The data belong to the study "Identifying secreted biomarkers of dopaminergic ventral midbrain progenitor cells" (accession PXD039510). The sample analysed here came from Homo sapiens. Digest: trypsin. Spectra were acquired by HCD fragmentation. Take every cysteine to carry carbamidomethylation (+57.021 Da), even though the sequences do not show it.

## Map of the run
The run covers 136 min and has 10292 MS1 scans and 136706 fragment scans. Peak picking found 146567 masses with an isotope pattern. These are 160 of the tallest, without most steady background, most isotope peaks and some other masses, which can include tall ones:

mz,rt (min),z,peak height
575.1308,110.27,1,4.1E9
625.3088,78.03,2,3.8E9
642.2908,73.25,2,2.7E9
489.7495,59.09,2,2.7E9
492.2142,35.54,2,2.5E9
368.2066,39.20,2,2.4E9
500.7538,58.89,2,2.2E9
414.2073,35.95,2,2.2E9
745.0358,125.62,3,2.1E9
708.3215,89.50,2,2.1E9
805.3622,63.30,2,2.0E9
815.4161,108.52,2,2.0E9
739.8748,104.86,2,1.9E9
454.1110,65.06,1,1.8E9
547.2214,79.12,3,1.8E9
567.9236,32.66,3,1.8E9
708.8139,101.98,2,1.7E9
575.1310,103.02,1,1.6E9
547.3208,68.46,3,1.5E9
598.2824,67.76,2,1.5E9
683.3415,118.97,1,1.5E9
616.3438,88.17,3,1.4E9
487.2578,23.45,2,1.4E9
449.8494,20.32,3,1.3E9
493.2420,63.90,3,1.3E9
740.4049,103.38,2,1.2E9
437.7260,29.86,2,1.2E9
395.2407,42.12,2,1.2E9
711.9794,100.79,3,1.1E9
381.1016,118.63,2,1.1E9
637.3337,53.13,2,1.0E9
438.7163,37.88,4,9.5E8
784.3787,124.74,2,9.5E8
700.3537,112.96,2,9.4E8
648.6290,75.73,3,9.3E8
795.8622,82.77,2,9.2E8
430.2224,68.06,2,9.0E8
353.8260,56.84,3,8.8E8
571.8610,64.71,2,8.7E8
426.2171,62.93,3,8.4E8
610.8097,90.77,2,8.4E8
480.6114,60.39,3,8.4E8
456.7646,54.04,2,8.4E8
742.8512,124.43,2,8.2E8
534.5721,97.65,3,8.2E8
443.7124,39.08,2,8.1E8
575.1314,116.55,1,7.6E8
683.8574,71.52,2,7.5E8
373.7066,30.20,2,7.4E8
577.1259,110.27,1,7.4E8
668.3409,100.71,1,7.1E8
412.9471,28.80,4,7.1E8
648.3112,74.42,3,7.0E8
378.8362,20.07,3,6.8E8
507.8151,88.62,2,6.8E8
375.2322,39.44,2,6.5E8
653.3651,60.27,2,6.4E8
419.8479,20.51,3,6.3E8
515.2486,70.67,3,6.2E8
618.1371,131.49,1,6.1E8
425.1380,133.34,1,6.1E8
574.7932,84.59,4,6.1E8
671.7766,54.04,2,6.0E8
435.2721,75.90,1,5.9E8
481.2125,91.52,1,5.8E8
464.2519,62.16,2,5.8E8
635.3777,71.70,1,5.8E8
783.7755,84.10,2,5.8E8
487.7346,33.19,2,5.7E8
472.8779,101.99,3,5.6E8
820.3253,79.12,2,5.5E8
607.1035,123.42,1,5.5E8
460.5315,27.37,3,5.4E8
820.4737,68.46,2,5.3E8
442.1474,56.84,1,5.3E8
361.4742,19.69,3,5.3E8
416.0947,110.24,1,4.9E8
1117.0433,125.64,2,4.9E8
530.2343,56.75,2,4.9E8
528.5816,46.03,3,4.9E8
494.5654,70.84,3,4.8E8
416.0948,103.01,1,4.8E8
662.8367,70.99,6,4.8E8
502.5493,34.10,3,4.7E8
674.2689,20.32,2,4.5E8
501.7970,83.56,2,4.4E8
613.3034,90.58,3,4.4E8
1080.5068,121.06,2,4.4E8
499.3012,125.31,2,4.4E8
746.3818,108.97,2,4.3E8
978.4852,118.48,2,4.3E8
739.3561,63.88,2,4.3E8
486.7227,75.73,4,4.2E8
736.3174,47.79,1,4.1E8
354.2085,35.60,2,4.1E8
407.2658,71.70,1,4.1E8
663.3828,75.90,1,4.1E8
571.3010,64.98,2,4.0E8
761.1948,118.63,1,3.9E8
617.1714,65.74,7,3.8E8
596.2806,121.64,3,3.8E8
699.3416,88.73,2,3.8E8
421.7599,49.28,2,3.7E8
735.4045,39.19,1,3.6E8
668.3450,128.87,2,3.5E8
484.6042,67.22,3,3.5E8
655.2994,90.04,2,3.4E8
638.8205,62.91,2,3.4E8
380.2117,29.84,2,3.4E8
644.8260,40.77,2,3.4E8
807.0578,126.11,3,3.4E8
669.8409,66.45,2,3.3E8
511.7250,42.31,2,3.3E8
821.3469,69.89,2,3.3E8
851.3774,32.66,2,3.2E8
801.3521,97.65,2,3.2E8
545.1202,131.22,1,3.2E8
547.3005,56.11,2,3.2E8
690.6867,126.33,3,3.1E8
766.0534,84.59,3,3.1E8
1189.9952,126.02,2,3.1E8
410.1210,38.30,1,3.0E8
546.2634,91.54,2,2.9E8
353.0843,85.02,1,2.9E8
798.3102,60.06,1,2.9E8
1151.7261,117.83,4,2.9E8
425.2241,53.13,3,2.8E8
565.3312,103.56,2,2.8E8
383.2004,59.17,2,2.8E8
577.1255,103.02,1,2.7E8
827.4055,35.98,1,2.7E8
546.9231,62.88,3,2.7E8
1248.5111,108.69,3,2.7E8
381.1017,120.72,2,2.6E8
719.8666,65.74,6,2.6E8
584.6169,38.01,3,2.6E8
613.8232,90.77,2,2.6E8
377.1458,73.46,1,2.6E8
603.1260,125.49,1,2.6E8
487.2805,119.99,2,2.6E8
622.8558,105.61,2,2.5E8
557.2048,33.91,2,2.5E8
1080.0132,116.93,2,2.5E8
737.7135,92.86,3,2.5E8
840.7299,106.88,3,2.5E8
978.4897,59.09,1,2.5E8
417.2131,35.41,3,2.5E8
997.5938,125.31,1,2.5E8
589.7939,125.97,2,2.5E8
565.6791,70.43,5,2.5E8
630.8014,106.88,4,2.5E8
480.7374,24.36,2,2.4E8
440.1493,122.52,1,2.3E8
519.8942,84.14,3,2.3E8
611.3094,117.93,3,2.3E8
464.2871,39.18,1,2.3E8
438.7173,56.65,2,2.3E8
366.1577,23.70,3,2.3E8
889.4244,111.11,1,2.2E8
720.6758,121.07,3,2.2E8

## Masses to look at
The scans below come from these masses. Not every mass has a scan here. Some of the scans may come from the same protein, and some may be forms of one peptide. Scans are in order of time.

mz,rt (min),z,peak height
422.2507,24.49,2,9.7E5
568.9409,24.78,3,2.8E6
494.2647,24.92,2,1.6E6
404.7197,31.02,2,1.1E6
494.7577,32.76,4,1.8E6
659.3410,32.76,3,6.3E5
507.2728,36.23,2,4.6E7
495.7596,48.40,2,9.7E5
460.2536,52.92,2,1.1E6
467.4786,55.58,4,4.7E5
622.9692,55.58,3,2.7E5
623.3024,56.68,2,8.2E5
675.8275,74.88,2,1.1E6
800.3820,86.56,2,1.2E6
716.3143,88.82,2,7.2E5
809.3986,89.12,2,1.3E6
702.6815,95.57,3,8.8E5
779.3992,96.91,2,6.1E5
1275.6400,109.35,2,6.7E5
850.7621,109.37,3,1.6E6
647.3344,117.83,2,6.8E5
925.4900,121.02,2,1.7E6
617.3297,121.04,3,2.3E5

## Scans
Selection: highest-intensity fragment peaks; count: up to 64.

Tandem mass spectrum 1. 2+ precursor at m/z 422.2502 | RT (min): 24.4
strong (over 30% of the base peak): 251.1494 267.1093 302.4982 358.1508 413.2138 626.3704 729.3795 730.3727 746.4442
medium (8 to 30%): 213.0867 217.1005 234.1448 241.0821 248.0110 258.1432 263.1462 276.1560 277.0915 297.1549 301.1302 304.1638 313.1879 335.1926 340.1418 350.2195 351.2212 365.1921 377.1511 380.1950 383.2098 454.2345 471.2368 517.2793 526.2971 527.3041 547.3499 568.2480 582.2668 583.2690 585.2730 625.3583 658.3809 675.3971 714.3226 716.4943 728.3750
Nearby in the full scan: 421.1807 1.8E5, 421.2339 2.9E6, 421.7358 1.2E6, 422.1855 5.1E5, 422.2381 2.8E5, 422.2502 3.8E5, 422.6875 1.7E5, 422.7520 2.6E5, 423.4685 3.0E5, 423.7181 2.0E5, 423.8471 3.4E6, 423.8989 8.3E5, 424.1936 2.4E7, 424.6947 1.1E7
Candidate: PAQLVTSK
Certainty: 98%
Runners-up: none found
Source protein: Polypeptide N-acetylgalactosaminyltransferase 16 (GALNT16, Q8N428)
Peak assignments: y2 at 234.1448 | b3 at 297.1549 | y3 at 335.1926 | y5 at 547.3499 | y6-NH3 at 658.3809 | y6 at 675.3971 | y7 at 746.4442

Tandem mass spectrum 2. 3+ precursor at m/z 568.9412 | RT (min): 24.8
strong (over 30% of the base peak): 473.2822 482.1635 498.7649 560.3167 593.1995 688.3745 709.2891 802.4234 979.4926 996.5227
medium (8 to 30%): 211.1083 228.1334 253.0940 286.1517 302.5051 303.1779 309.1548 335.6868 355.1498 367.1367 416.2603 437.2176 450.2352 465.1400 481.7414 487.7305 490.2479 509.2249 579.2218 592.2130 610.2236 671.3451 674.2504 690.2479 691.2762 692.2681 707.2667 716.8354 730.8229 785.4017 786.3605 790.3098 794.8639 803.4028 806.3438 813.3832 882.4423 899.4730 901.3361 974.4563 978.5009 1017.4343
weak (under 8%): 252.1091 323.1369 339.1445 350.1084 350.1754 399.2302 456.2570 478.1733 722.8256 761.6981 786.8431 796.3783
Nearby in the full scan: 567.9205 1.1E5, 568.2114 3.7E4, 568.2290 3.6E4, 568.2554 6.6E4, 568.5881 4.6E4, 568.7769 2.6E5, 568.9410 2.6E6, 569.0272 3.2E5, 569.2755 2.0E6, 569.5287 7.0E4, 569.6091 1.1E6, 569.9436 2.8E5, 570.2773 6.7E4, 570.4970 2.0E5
Candidate: VQDNHDPPNQSGLQR
Certainty: 99%
Runners-up: none found
Source protein: FRAS1-related extracellular matrix protein 2 (FREM2, Q5SZK8)
Peak assignments: b2-NH3 at 211.1083 | b2 at 228.1334 | internal-NH at 252.1091 | internal-HD at 253.0940 | y2-NH3 at 286.1517 | y2 at 303.1779 | internal-PPN at 309.1548 | y6-H2O++ at 335.6868 | b6++ at 355.1498 | internal-DNH at 367.1367 | y3-NH3 at 399.2302 | y3 at 416.2603 | internal-PPNQ at 437.2176 | y8++ at 450.2352 | y4-NH3 at 456.2570 | y4 at 473.2822 | internal-DNHD at 482.1635 | y9-NH3++ at 490.2479 | y9++ at 498.7649 | b9++ at 509.2249 | y5 at 560.3167 | y6-NH3 at 671.3451 | y6 at 688.3745 | b6-H2O at 691.2762 | b6-NH3 at 692.2681 | b6 at 709.2891 | y13-NH3++ at 730.8229 | y7-NH3 at 785.4017 | y14-NH3++ at 794.8639 | y7 at 802.4234 | b7 at 806.3438 | y8-NH3 at 882.4423 | y8 at 899.4730 | y9-H2O at 978.5009 | y9-NH3 at 979.4926 | y9 at 996.5227 | b9 at 1017.4343

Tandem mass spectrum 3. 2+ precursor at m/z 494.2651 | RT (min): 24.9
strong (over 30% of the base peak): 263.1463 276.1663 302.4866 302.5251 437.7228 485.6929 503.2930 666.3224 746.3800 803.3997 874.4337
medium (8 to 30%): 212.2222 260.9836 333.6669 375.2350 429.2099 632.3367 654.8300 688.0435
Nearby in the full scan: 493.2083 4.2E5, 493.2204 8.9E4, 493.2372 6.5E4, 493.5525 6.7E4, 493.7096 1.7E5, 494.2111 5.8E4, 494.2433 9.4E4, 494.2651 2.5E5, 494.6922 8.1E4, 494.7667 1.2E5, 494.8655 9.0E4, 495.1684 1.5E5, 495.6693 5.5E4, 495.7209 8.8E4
Candidate: LAGNEQVTR
Certainty: 99%
Runners-up: none found
Source protein: Ribosomal RNA processing protein 1 homolog A (RRP1, P56182)
Peak assignments: y2 at 276.1663 | y3 at 375.2350 | y8-NH3++ at 429.2099 | y8++ at 437.7228 | y4 at 503.2930 | y5 at 632.3367 | y6 at 746.3800 | y7 at 803.3997 | y8 at 874.4337

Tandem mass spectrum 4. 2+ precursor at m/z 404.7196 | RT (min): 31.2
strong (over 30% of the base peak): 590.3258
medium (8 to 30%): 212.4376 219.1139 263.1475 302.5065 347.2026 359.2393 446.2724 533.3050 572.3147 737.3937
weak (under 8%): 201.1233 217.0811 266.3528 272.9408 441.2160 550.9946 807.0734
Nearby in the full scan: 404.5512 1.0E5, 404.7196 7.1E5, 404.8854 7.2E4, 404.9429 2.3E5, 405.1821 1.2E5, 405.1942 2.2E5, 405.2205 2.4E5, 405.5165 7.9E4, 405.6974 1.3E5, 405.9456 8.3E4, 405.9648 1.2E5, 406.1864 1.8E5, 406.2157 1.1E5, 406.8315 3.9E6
Candidate: AFGSVATR
Certainty: 99%
Runners-up: none found
Source protein: Polypeptide N-acetylgalactosaminyltransferase 16 (GALNT16, Q8N428)
Peak assignments: b2 at 219.1139 | y3 at 347.2026 | y4 at 446.2724 | y5 at 533.3050 | y6-H2O at 572.3147 | y6 at 590.3258 | y7 at 737.3937

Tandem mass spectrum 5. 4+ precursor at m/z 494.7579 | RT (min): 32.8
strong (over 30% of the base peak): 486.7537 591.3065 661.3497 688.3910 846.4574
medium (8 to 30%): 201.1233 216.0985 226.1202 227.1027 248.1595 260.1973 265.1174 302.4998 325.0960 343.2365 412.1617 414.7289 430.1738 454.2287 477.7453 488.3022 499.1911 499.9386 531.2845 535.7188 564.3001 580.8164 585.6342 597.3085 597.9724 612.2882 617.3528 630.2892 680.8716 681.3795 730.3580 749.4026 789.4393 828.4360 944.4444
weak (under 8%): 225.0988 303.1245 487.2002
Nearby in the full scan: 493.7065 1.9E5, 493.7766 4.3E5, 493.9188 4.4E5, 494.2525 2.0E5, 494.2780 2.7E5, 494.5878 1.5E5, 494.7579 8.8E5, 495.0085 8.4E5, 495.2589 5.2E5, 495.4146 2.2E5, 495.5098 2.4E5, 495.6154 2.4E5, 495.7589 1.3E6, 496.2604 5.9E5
Candidate: SVEYHSLVSQGKPQSTTK
Certainty: 99%
Runners-up: none found
Source protein: FRAS1-related extracellular matrix protein 2 (FREM2, Q5SZK8)
Peak assignments: internal-SL at 201.1233 | internal-SQ at 216.0985 | internal-HS at 225.0988 | internal-PQ at 226.1202 | y2 at 248.1595 | internal-EYH-H2O at 412.1617 | y8-H2O++ at 414.7289 | internal-EYH at 430.1738 | y14+++ at 499.9386 | y10++ at 531.2845 | y5 at 564.3001 | y11++ at 580.8164 | y16+++ at 597.3085 | y6 at 661.3497 | y13++ at 680.8716 | y13++ isotope at 681.3795 | y14++ at 749.4026 | y7 at 789.4393 | y8 at 846.4574

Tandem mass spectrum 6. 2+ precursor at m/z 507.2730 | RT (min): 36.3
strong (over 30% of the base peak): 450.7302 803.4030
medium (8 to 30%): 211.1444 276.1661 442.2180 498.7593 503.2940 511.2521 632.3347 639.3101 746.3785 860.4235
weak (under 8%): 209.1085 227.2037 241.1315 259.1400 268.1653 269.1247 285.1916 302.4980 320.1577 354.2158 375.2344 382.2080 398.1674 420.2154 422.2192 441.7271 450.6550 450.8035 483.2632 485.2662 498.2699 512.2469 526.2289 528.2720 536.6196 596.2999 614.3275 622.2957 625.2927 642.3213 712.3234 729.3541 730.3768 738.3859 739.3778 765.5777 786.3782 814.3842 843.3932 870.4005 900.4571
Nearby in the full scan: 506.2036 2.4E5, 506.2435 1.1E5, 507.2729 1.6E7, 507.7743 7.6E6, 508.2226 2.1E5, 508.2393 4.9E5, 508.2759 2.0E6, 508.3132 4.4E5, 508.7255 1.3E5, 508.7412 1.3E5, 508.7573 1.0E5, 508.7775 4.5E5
Candidate: unknown

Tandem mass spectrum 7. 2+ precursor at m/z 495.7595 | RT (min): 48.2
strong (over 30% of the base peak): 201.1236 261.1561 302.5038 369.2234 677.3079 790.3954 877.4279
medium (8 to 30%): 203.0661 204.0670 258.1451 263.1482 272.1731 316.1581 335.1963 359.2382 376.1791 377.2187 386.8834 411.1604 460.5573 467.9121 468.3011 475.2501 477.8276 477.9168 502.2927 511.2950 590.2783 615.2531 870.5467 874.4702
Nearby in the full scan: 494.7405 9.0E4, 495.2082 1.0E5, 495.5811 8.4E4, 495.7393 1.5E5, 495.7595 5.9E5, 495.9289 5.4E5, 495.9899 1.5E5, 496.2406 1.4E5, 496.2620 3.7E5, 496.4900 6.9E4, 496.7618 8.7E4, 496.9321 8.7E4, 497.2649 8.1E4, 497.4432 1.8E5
Candidate: ISISDVDNK
Certainty: 99%
Runners-up: none found
Source protein: FRAS1-related extracellular matrix protein 2 (FREM2, Q5SZK8)
Peak assignments: b2 at 201.1236 | internal-SD at 203.0661 | y2 at 261.1561 | y3 at 376.1791 | y4 at 475.2501 | y5 at 590.2783 | y6 at 677.3079 | y7 at 790.3954 | y8 at 877.4279

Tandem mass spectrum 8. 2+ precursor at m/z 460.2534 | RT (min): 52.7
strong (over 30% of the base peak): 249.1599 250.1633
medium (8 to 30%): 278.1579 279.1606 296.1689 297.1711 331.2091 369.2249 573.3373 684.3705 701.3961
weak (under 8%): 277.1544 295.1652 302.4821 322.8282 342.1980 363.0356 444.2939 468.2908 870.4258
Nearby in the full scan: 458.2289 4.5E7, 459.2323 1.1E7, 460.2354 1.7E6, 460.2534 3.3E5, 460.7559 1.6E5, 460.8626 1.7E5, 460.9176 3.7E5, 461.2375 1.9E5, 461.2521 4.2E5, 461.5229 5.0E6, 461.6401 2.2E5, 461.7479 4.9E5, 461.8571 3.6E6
Candidate: AFQELGVR
Certainty: 99%
Runners-up: none found
Source protein: FRAS1-related extracellular matrix protein 2 (FREM2, Q5SZK8)
Peak assignments: y3 at 331.2091 | y6-H2O++ at 342.1980 | y4 at 444.2939 | y5 at 573.3373 | y6-NH3 at 684.3705 | y6 at 701.3961

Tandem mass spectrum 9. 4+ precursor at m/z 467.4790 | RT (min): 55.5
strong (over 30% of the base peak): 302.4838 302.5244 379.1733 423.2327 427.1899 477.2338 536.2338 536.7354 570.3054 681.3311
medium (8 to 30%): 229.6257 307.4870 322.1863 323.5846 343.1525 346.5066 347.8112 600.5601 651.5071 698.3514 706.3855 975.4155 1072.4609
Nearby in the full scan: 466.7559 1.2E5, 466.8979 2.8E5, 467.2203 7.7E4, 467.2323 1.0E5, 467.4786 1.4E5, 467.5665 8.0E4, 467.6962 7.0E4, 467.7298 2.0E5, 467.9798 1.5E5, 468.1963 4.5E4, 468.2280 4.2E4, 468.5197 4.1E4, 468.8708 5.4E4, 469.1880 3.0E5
Candidate: HSGPHSPGPVTDQFTFR
Certainty: 90%
Runners-up: none found
Source protein: FRAS1-related extracellular matrix protein 2 (FREM2, Q5SZK8)
Peak assignments: y2 at 322.1863 | b4 at 379.1733 | y3 at 423.2327 | b10++ at 477.2338 | y4 at 570.3054 | y5-NH3 at 681.3311 | y5 at 698.3514

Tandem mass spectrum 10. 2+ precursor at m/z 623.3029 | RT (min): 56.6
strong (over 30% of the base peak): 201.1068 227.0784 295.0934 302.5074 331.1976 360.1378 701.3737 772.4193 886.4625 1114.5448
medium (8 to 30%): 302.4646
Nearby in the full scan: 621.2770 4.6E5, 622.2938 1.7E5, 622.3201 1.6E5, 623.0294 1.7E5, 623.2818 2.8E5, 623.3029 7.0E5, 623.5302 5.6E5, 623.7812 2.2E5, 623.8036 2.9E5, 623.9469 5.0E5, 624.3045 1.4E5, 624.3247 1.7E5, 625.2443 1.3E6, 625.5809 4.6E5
Candidate: MPMNAALGEPSK
Certainty: 90%
Runners-up: none found
Source protein: FRAS1-related extracellular matrix protein 2 (FREM2, Q5SZK8)
Peak assignments: a2 at 201.1068 | y3 at 331.1976 | b3 at 360.1378 | y7 at 701.3737 | y8 at 772.4193 | y9 at 886.4625 | y11 at 1114.5448

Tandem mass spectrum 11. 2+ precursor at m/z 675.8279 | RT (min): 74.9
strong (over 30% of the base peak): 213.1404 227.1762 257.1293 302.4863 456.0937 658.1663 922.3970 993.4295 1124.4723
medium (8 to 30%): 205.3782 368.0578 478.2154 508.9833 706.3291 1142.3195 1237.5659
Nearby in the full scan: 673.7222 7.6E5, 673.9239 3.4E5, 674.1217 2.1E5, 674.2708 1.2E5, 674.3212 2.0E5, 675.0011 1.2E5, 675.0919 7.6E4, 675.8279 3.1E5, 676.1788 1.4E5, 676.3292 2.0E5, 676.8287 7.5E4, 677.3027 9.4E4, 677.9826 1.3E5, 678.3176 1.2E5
Candidate: ILMATDLDSEDK
Certainty: 99%
Runners-up: none found
Source protein: FRAS1-related extracellular matrix protein 2 (FREM2, Q5SZK8)
Peak assignments: b2 at 227.1762 | y4 at 478.2154 | y6 at 706.3291 | y8 at 922.3970 | y9 at 993.4295 | y10 at 1124.4723 | y11 at 1237.5659

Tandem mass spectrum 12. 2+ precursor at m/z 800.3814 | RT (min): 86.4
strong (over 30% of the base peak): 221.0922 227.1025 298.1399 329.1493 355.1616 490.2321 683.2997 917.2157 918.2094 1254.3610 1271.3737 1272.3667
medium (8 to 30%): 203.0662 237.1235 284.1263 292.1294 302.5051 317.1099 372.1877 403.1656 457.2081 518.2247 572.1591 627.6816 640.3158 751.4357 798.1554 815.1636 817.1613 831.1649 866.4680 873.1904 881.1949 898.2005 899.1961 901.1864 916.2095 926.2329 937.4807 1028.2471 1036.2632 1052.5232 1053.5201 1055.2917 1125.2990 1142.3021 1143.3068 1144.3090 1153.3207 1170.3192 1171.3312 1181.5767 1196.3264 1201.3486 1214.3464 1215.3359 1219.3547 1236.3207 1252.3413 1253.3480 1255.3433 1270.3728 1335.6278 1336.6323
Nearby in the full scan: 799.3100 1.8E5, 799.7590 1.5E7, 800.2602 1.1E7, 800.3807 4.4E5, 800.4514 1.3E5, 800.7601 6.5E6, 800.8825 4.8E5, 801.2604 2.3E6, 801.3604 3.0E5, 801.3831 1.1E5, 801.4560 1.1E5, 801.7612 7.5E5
Candidate: YTGPEDADYTNLIK
Certainty: 90%
Runners-up: none found
Source protein: FRAS1-related extracellular matrix protein 2 (FREM2, Q5SZK8)
Peak assignments: a2 at 237.1235 | y6 at 751.4357 | y7 at 866.4680 | y8 at 937.4807 | y9 at 1052.5232 | y9 isotope at 1053.5201 | y10 at 1181.5767 | y12 at 1335.6278 | y12 isotope at 1336.6323

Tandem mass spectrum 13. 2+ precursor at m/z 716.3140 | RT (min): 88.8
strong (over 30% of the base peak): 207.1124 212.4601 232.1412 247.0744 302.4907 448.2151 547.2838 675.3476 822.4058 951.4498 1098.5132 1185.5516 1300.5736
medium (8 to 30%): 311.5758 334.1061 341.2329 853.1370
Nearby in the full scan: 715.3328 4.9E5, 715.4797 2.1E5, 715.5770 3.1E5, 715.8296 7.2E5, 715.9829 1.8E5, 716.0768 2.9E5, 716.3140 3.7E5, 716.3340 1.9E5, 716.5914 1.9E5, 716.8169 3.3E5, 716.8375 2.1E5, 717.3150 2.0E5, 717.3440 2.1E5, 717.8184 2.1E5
Candidate: MDSFEFQVTDGR
Certainty: 99%
Runners-up: none found
Source protein: FRAS1-related extracellular matrix protein 2 (FREM2, Q5SZK8)
Peak assignments: y2 at 232.1412 | b2 at 247.0744 | b3 at 334.1061 | y4 at 448.2151 | y5 at 547.2838 | y6 at 675.3476 | y7 at 822.4058 | y8 at 951.4498 | y9 at 1098.5132 | y10 at 1185.5516 | y11 at 1300.5736

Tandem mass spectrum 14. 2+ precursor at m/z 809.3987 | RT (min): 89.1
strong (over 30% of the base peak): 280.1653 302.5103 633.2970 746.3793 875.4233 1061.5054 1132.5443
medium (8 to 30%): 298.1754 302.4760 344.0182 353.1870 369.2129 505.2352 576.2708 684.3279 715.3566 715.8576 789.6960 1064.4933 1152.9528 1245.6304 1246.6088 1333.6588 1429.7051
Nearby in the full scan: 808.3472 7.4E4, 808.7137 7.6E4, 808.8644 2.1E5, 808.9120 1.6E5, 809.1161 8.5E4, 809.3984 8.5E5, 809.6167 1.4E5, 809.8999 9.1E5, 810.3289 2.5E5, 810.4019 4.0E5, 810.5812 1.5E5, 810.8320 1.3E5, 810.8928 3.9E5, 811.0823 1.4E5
Candidate: STPSLAWEIGAENSR
Certainty: 99%
Runners-up: none found
Source protein: FRAS1-related extracellular matrix protein 2 (FREM2, Q5SZK8)
Peak assignments: internal-PSL-H2O at 280.1653 | internal-PSL at 298.1754 | internal-PSLA at 369.2129 | y4 at 505.2352 | y5 at 576.2708 | y6 at 633.2970 | y13++ at 715.3566 | y13++ isotope at 715.8576 | y7 at 746.3793 | y8 at 875.4233 | y9 at 1061.5054 | y10 at 1132.5443 | y11 at 1245.6304 | y13 at 1429.7051

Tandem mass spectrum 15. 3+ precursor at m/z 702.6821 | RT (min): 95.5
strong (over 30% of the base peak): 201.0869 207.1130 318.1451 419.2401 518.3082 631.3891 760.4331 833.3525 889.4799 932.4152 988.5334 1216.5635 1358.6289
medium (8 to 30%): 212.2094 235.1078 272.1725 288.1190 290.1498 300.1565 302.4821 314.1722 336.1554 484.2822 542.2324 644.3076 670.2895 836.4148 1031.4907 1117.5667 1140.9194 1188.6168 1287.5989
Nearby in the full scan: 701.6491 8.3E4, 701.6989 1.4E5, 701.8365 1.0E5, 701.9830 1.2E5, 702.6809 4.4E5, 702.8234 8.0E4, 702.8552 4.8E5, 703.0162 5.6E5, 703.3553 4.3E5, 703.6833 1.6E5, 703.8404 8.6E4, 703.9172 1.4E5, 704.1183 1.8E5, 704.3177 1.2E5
Candidate: SFTVAELAAGQVVYQHDDR
Certainty: 99%
Runners-up: none found
Source protein: FRAS1-related extracellular matrix protein 2 (FREM2, Q5SZK8)
Peak assignments: internal-AE at 201.0869 | a2 at 207.1130 | b2 at 235.1078 | y2 at 290.1498 | internal-VAE at 300.1565 | internal-AEL at 314.1722 | b3-H2O at 318.1451 | b3 at 336.1554 | y4 at 542.2324 | y11++ at 644.3076 | y5 at 670.2895 | y6 at 833.3525 | y15++ at 836.4148 | y7 at 932.4152 | y8 at 1031.4907 | y10 at 1216.5635 | y11 at 1287.5989
Further peaks fit a co-eluting peptide: ESAEVEEIVFPR (2+), giving y2 at 272.1725 | b3 at 288.1190 | y3 at 419.2401 | y4 at 518.3082 | y5 at 631.3891 | y6 at 760.4331 | y7 at 889.4799

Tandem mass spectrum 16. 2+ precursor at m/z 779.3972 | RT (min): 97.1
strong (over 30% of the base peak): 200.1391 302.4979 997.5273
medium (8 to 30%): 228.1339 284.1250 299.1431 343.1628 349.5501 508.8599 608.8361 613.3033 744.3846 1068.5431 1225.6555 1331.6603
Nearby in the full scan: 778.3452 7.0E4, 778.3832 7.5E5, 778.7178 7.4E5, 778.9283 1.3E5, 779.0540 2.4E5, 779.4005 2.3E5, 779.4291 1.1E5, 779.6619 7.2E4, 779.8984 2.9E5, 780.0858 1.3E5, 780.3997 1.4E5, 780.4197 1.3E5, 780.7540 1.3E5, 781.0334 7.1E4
Candidate: NLDFAPGVNMQPVR
Certainty: 90%
Runners-up: none found
Source protein: FRAS1-related extracellular matrix protein 2 (FREM2, Q5SZK8)
Peak assignments: a2 at 200.1391 | b2 at 228.1339 | b3 at 343.1628 | y6 at 744.3846 | y9 at 997.5273

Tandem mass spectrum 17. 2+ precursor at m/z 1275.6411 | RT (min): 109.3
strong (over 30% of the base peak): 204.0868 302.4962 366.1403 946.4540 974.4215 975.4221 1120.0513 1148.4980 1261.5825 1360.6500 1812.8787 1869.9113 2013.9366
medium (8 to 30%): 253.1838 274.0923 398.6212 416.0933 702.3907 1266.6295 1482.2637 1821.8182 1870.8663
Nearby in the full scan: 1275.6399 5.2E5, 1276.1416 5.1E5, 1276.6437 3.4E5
Candidate: PLTGPAGSGPQNLVISDEDDLEAVR
Certainty: 90%
Runners-up: none found
Source protein: FRAS1-related extracellular matrix protein 2 (FREM2, Q5SZK8)
Peak assignments: y6 at 702.3907 | y8 at 946.4540 | y22++ at 1120.0513 | y10 at 1148.4980 | y11 at 1261.5825 | parent-H2O++ at 1266.6295 | y12 at 1360.6500 | y16 at 1812.8787 | y17 at 1869.9113 | y19 at 2013.9366

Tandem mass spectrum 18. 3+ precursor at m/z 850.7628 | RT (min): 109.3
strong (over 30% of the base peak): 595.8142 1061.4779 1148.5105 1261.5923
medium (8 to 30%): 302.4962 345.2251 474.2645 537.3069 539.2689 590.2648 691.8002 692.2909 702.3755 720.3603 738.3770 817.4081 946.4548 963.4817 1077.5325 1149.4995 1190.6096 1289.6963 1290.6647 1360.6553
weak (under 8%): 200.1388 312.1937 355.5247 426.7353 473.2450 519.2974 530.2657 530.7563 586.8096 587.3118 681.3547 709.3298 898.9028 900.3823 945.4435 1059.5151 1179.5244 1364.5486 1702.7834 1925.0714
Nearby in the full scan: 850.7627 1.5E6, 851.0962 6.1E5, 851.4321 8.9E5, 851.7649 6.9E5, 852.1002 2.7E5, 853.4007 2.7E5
The same neutral mass as scan 17, at another charge and at about the same time. Shared peaks include scan 17's y6, y8, y10, y11 and y12.
Candidate: PLTGPAGSGPQNLVISDEDDLEAVR
Certainty: 99%
Runners-up: none found
Source protein: FRAS1-related extracellular matrix protein 2 (FREM2, Q5SZK8)
Peak assignments: b3 at 312.1937 | y3 at 345.2251 | y4 at 474.2645 | b6-H2O at 519.2974 | b6 at 537.3069 | b8 at 681.3547 | y6 at 702.3755 | b9-H2O at 720.3603 | b9 at 738.3770 | y7 at 817.4081 | y8 at 946.4548 | b11 at 963.4817 | b12-H2O at 1059.5151 | y9 at 1061.4779 | b12 at 1077.5325 | y10 at 1148.5105 | b13 at 1190.6096 | y11 at 1261.5923 | b14 at 1289.6963 | y12 at 1360.6553

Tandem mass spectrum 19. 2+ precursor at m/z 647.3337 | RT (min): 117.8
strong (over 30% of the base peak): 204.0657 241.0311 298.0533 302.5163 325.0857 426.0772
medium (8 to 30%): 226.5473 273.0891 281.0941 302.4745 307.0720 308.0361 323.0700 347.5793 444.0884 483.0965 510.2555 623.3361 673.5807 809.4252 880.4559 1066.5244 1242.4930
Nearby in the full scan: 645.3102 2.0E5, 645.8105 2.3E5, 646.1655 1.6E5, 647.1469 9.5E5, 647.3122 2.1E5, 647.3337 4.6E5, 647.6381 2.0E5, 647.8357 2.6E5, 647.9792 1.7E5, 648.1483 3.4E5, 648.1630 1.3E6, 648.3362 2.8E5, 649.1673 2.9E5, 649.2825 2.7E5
Candidate: LNWAWISFEK
Certainty: 90%
Runners-up: none found
Source protein: FRAS1-related extracellular matrix protein 2 (FREM2, Q5SZK8)
Peak assignments: y4 at 510.2555 | y5 at 623.3361 | y6 at 809.4252 | y7 at 880.4559 | y8 at 1066.5244

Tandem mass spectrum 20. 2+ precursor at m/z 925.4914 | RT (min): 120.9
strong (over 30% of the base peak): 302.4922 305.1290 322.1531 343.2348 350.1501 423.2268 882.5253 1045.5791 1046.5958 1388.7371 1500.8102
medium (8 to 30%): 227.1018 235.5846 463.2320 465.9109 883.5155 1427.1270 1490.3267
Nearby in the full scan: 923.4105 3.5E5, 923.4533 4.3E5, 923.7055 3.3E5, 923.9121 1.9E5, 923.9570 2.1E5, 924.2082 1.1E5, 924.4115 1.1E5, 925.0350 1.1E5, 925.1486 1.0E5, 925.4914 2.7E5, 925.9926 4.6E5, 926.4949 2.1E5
Candidate: WYLENVYPELTVPVK
Certainty: 90%
Runners-up: none found
Source protein: Polypeptide N-acetylgalactosaminyltransferase 16 (GALNT16, Q8N428)
Peak assignments: internal-PE at 227.1018 | a2 at 322.1531 | y3 at 343.2348 | b2 at 350.1501 | b3 at 463.2320 | y8 at 882.5253 | y9 at 1045.5791 | y13 at 1500.8102

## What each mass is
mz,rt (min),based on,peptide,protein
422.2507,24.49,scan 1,PAQLVTSK,GALNT16
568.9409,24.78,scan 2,VQDNHDPPNQSGLQR,FREM2
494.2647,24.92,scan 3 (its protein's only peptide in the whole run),LAGNEQVTR,RRP1 (rests on one peptide)
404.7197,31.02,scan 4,AFGSVATR,GALNT16
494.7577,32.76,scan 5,SVEYHSLVSQGKPQSTTK,FREM2
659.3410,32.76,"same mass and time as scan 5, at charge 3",SVEYHSLVSQGKPQSTTK,FREM2
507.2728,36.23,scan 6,not assigned,-
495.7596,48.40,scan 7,ISISDVDNK,FREM2
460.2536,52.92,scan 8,AFQELGVR,FREM2
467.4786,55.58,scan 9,HSGPHSPGPVTDQFTFR,FREM2
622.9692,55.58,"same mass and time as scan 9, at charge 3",HSGPHSPGPVTDQFTFR,FREM2
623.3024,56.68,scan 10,MPMNAALGEPSK,FREM2
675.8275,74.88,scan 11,ILMATDLDSEDK,FREM2
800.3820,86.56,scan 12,YTGPEDADYTNLIK,FREM2
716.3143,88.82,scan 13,MDSFEFQVTDGR,FREM2
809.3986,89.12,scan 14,STPSLAWEIGAENSR,FREM2
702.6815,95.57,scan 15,SFTVAELAAGQVVYQHDDR,FREM2
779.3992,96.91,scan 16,NLDFAPGVNMQPVR,FREM2
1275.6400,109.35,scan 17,PLTGPAGSGPQNLVISDEDDLEAVR,FREM2
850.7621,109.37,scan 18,PLTGPAGSGPQNLVISDEDDLEAVR,FREM2
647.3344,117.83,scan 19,LNWAWISFEK,FREM2
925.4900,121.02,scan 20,WYLENVYPELTVPVK,GALNT16
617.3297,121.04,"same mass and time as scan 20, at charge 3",WYLENVYPELTVPVK,GALNT16

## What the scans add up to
- Scans 1, 4 and 20: 3 peptides of Polypeptide N-acetylgalactosaminyltransferase 16 (GALNT16, Q8N428). These scans cover residues 393-400, 414-428 and 535-542 of its 558 residues.
- Scans 2, 5, 7, 8, 9, 10, 11, 12, 13, 14, 15, 16, 17, 18 and 19: 14 peptides of FRAS1-related extracellular matrix protein 2 (FREM2, Q5SZK8). These scans cover residues 258-265, 456-480, 506-524, 657-688, 1326-1337, 1504-1515, 1524-1532, 1766-1775, 2067-2080, 2104-2115, 2528-2541, 3031-3048 and 3057-3071 of its 3169 residues.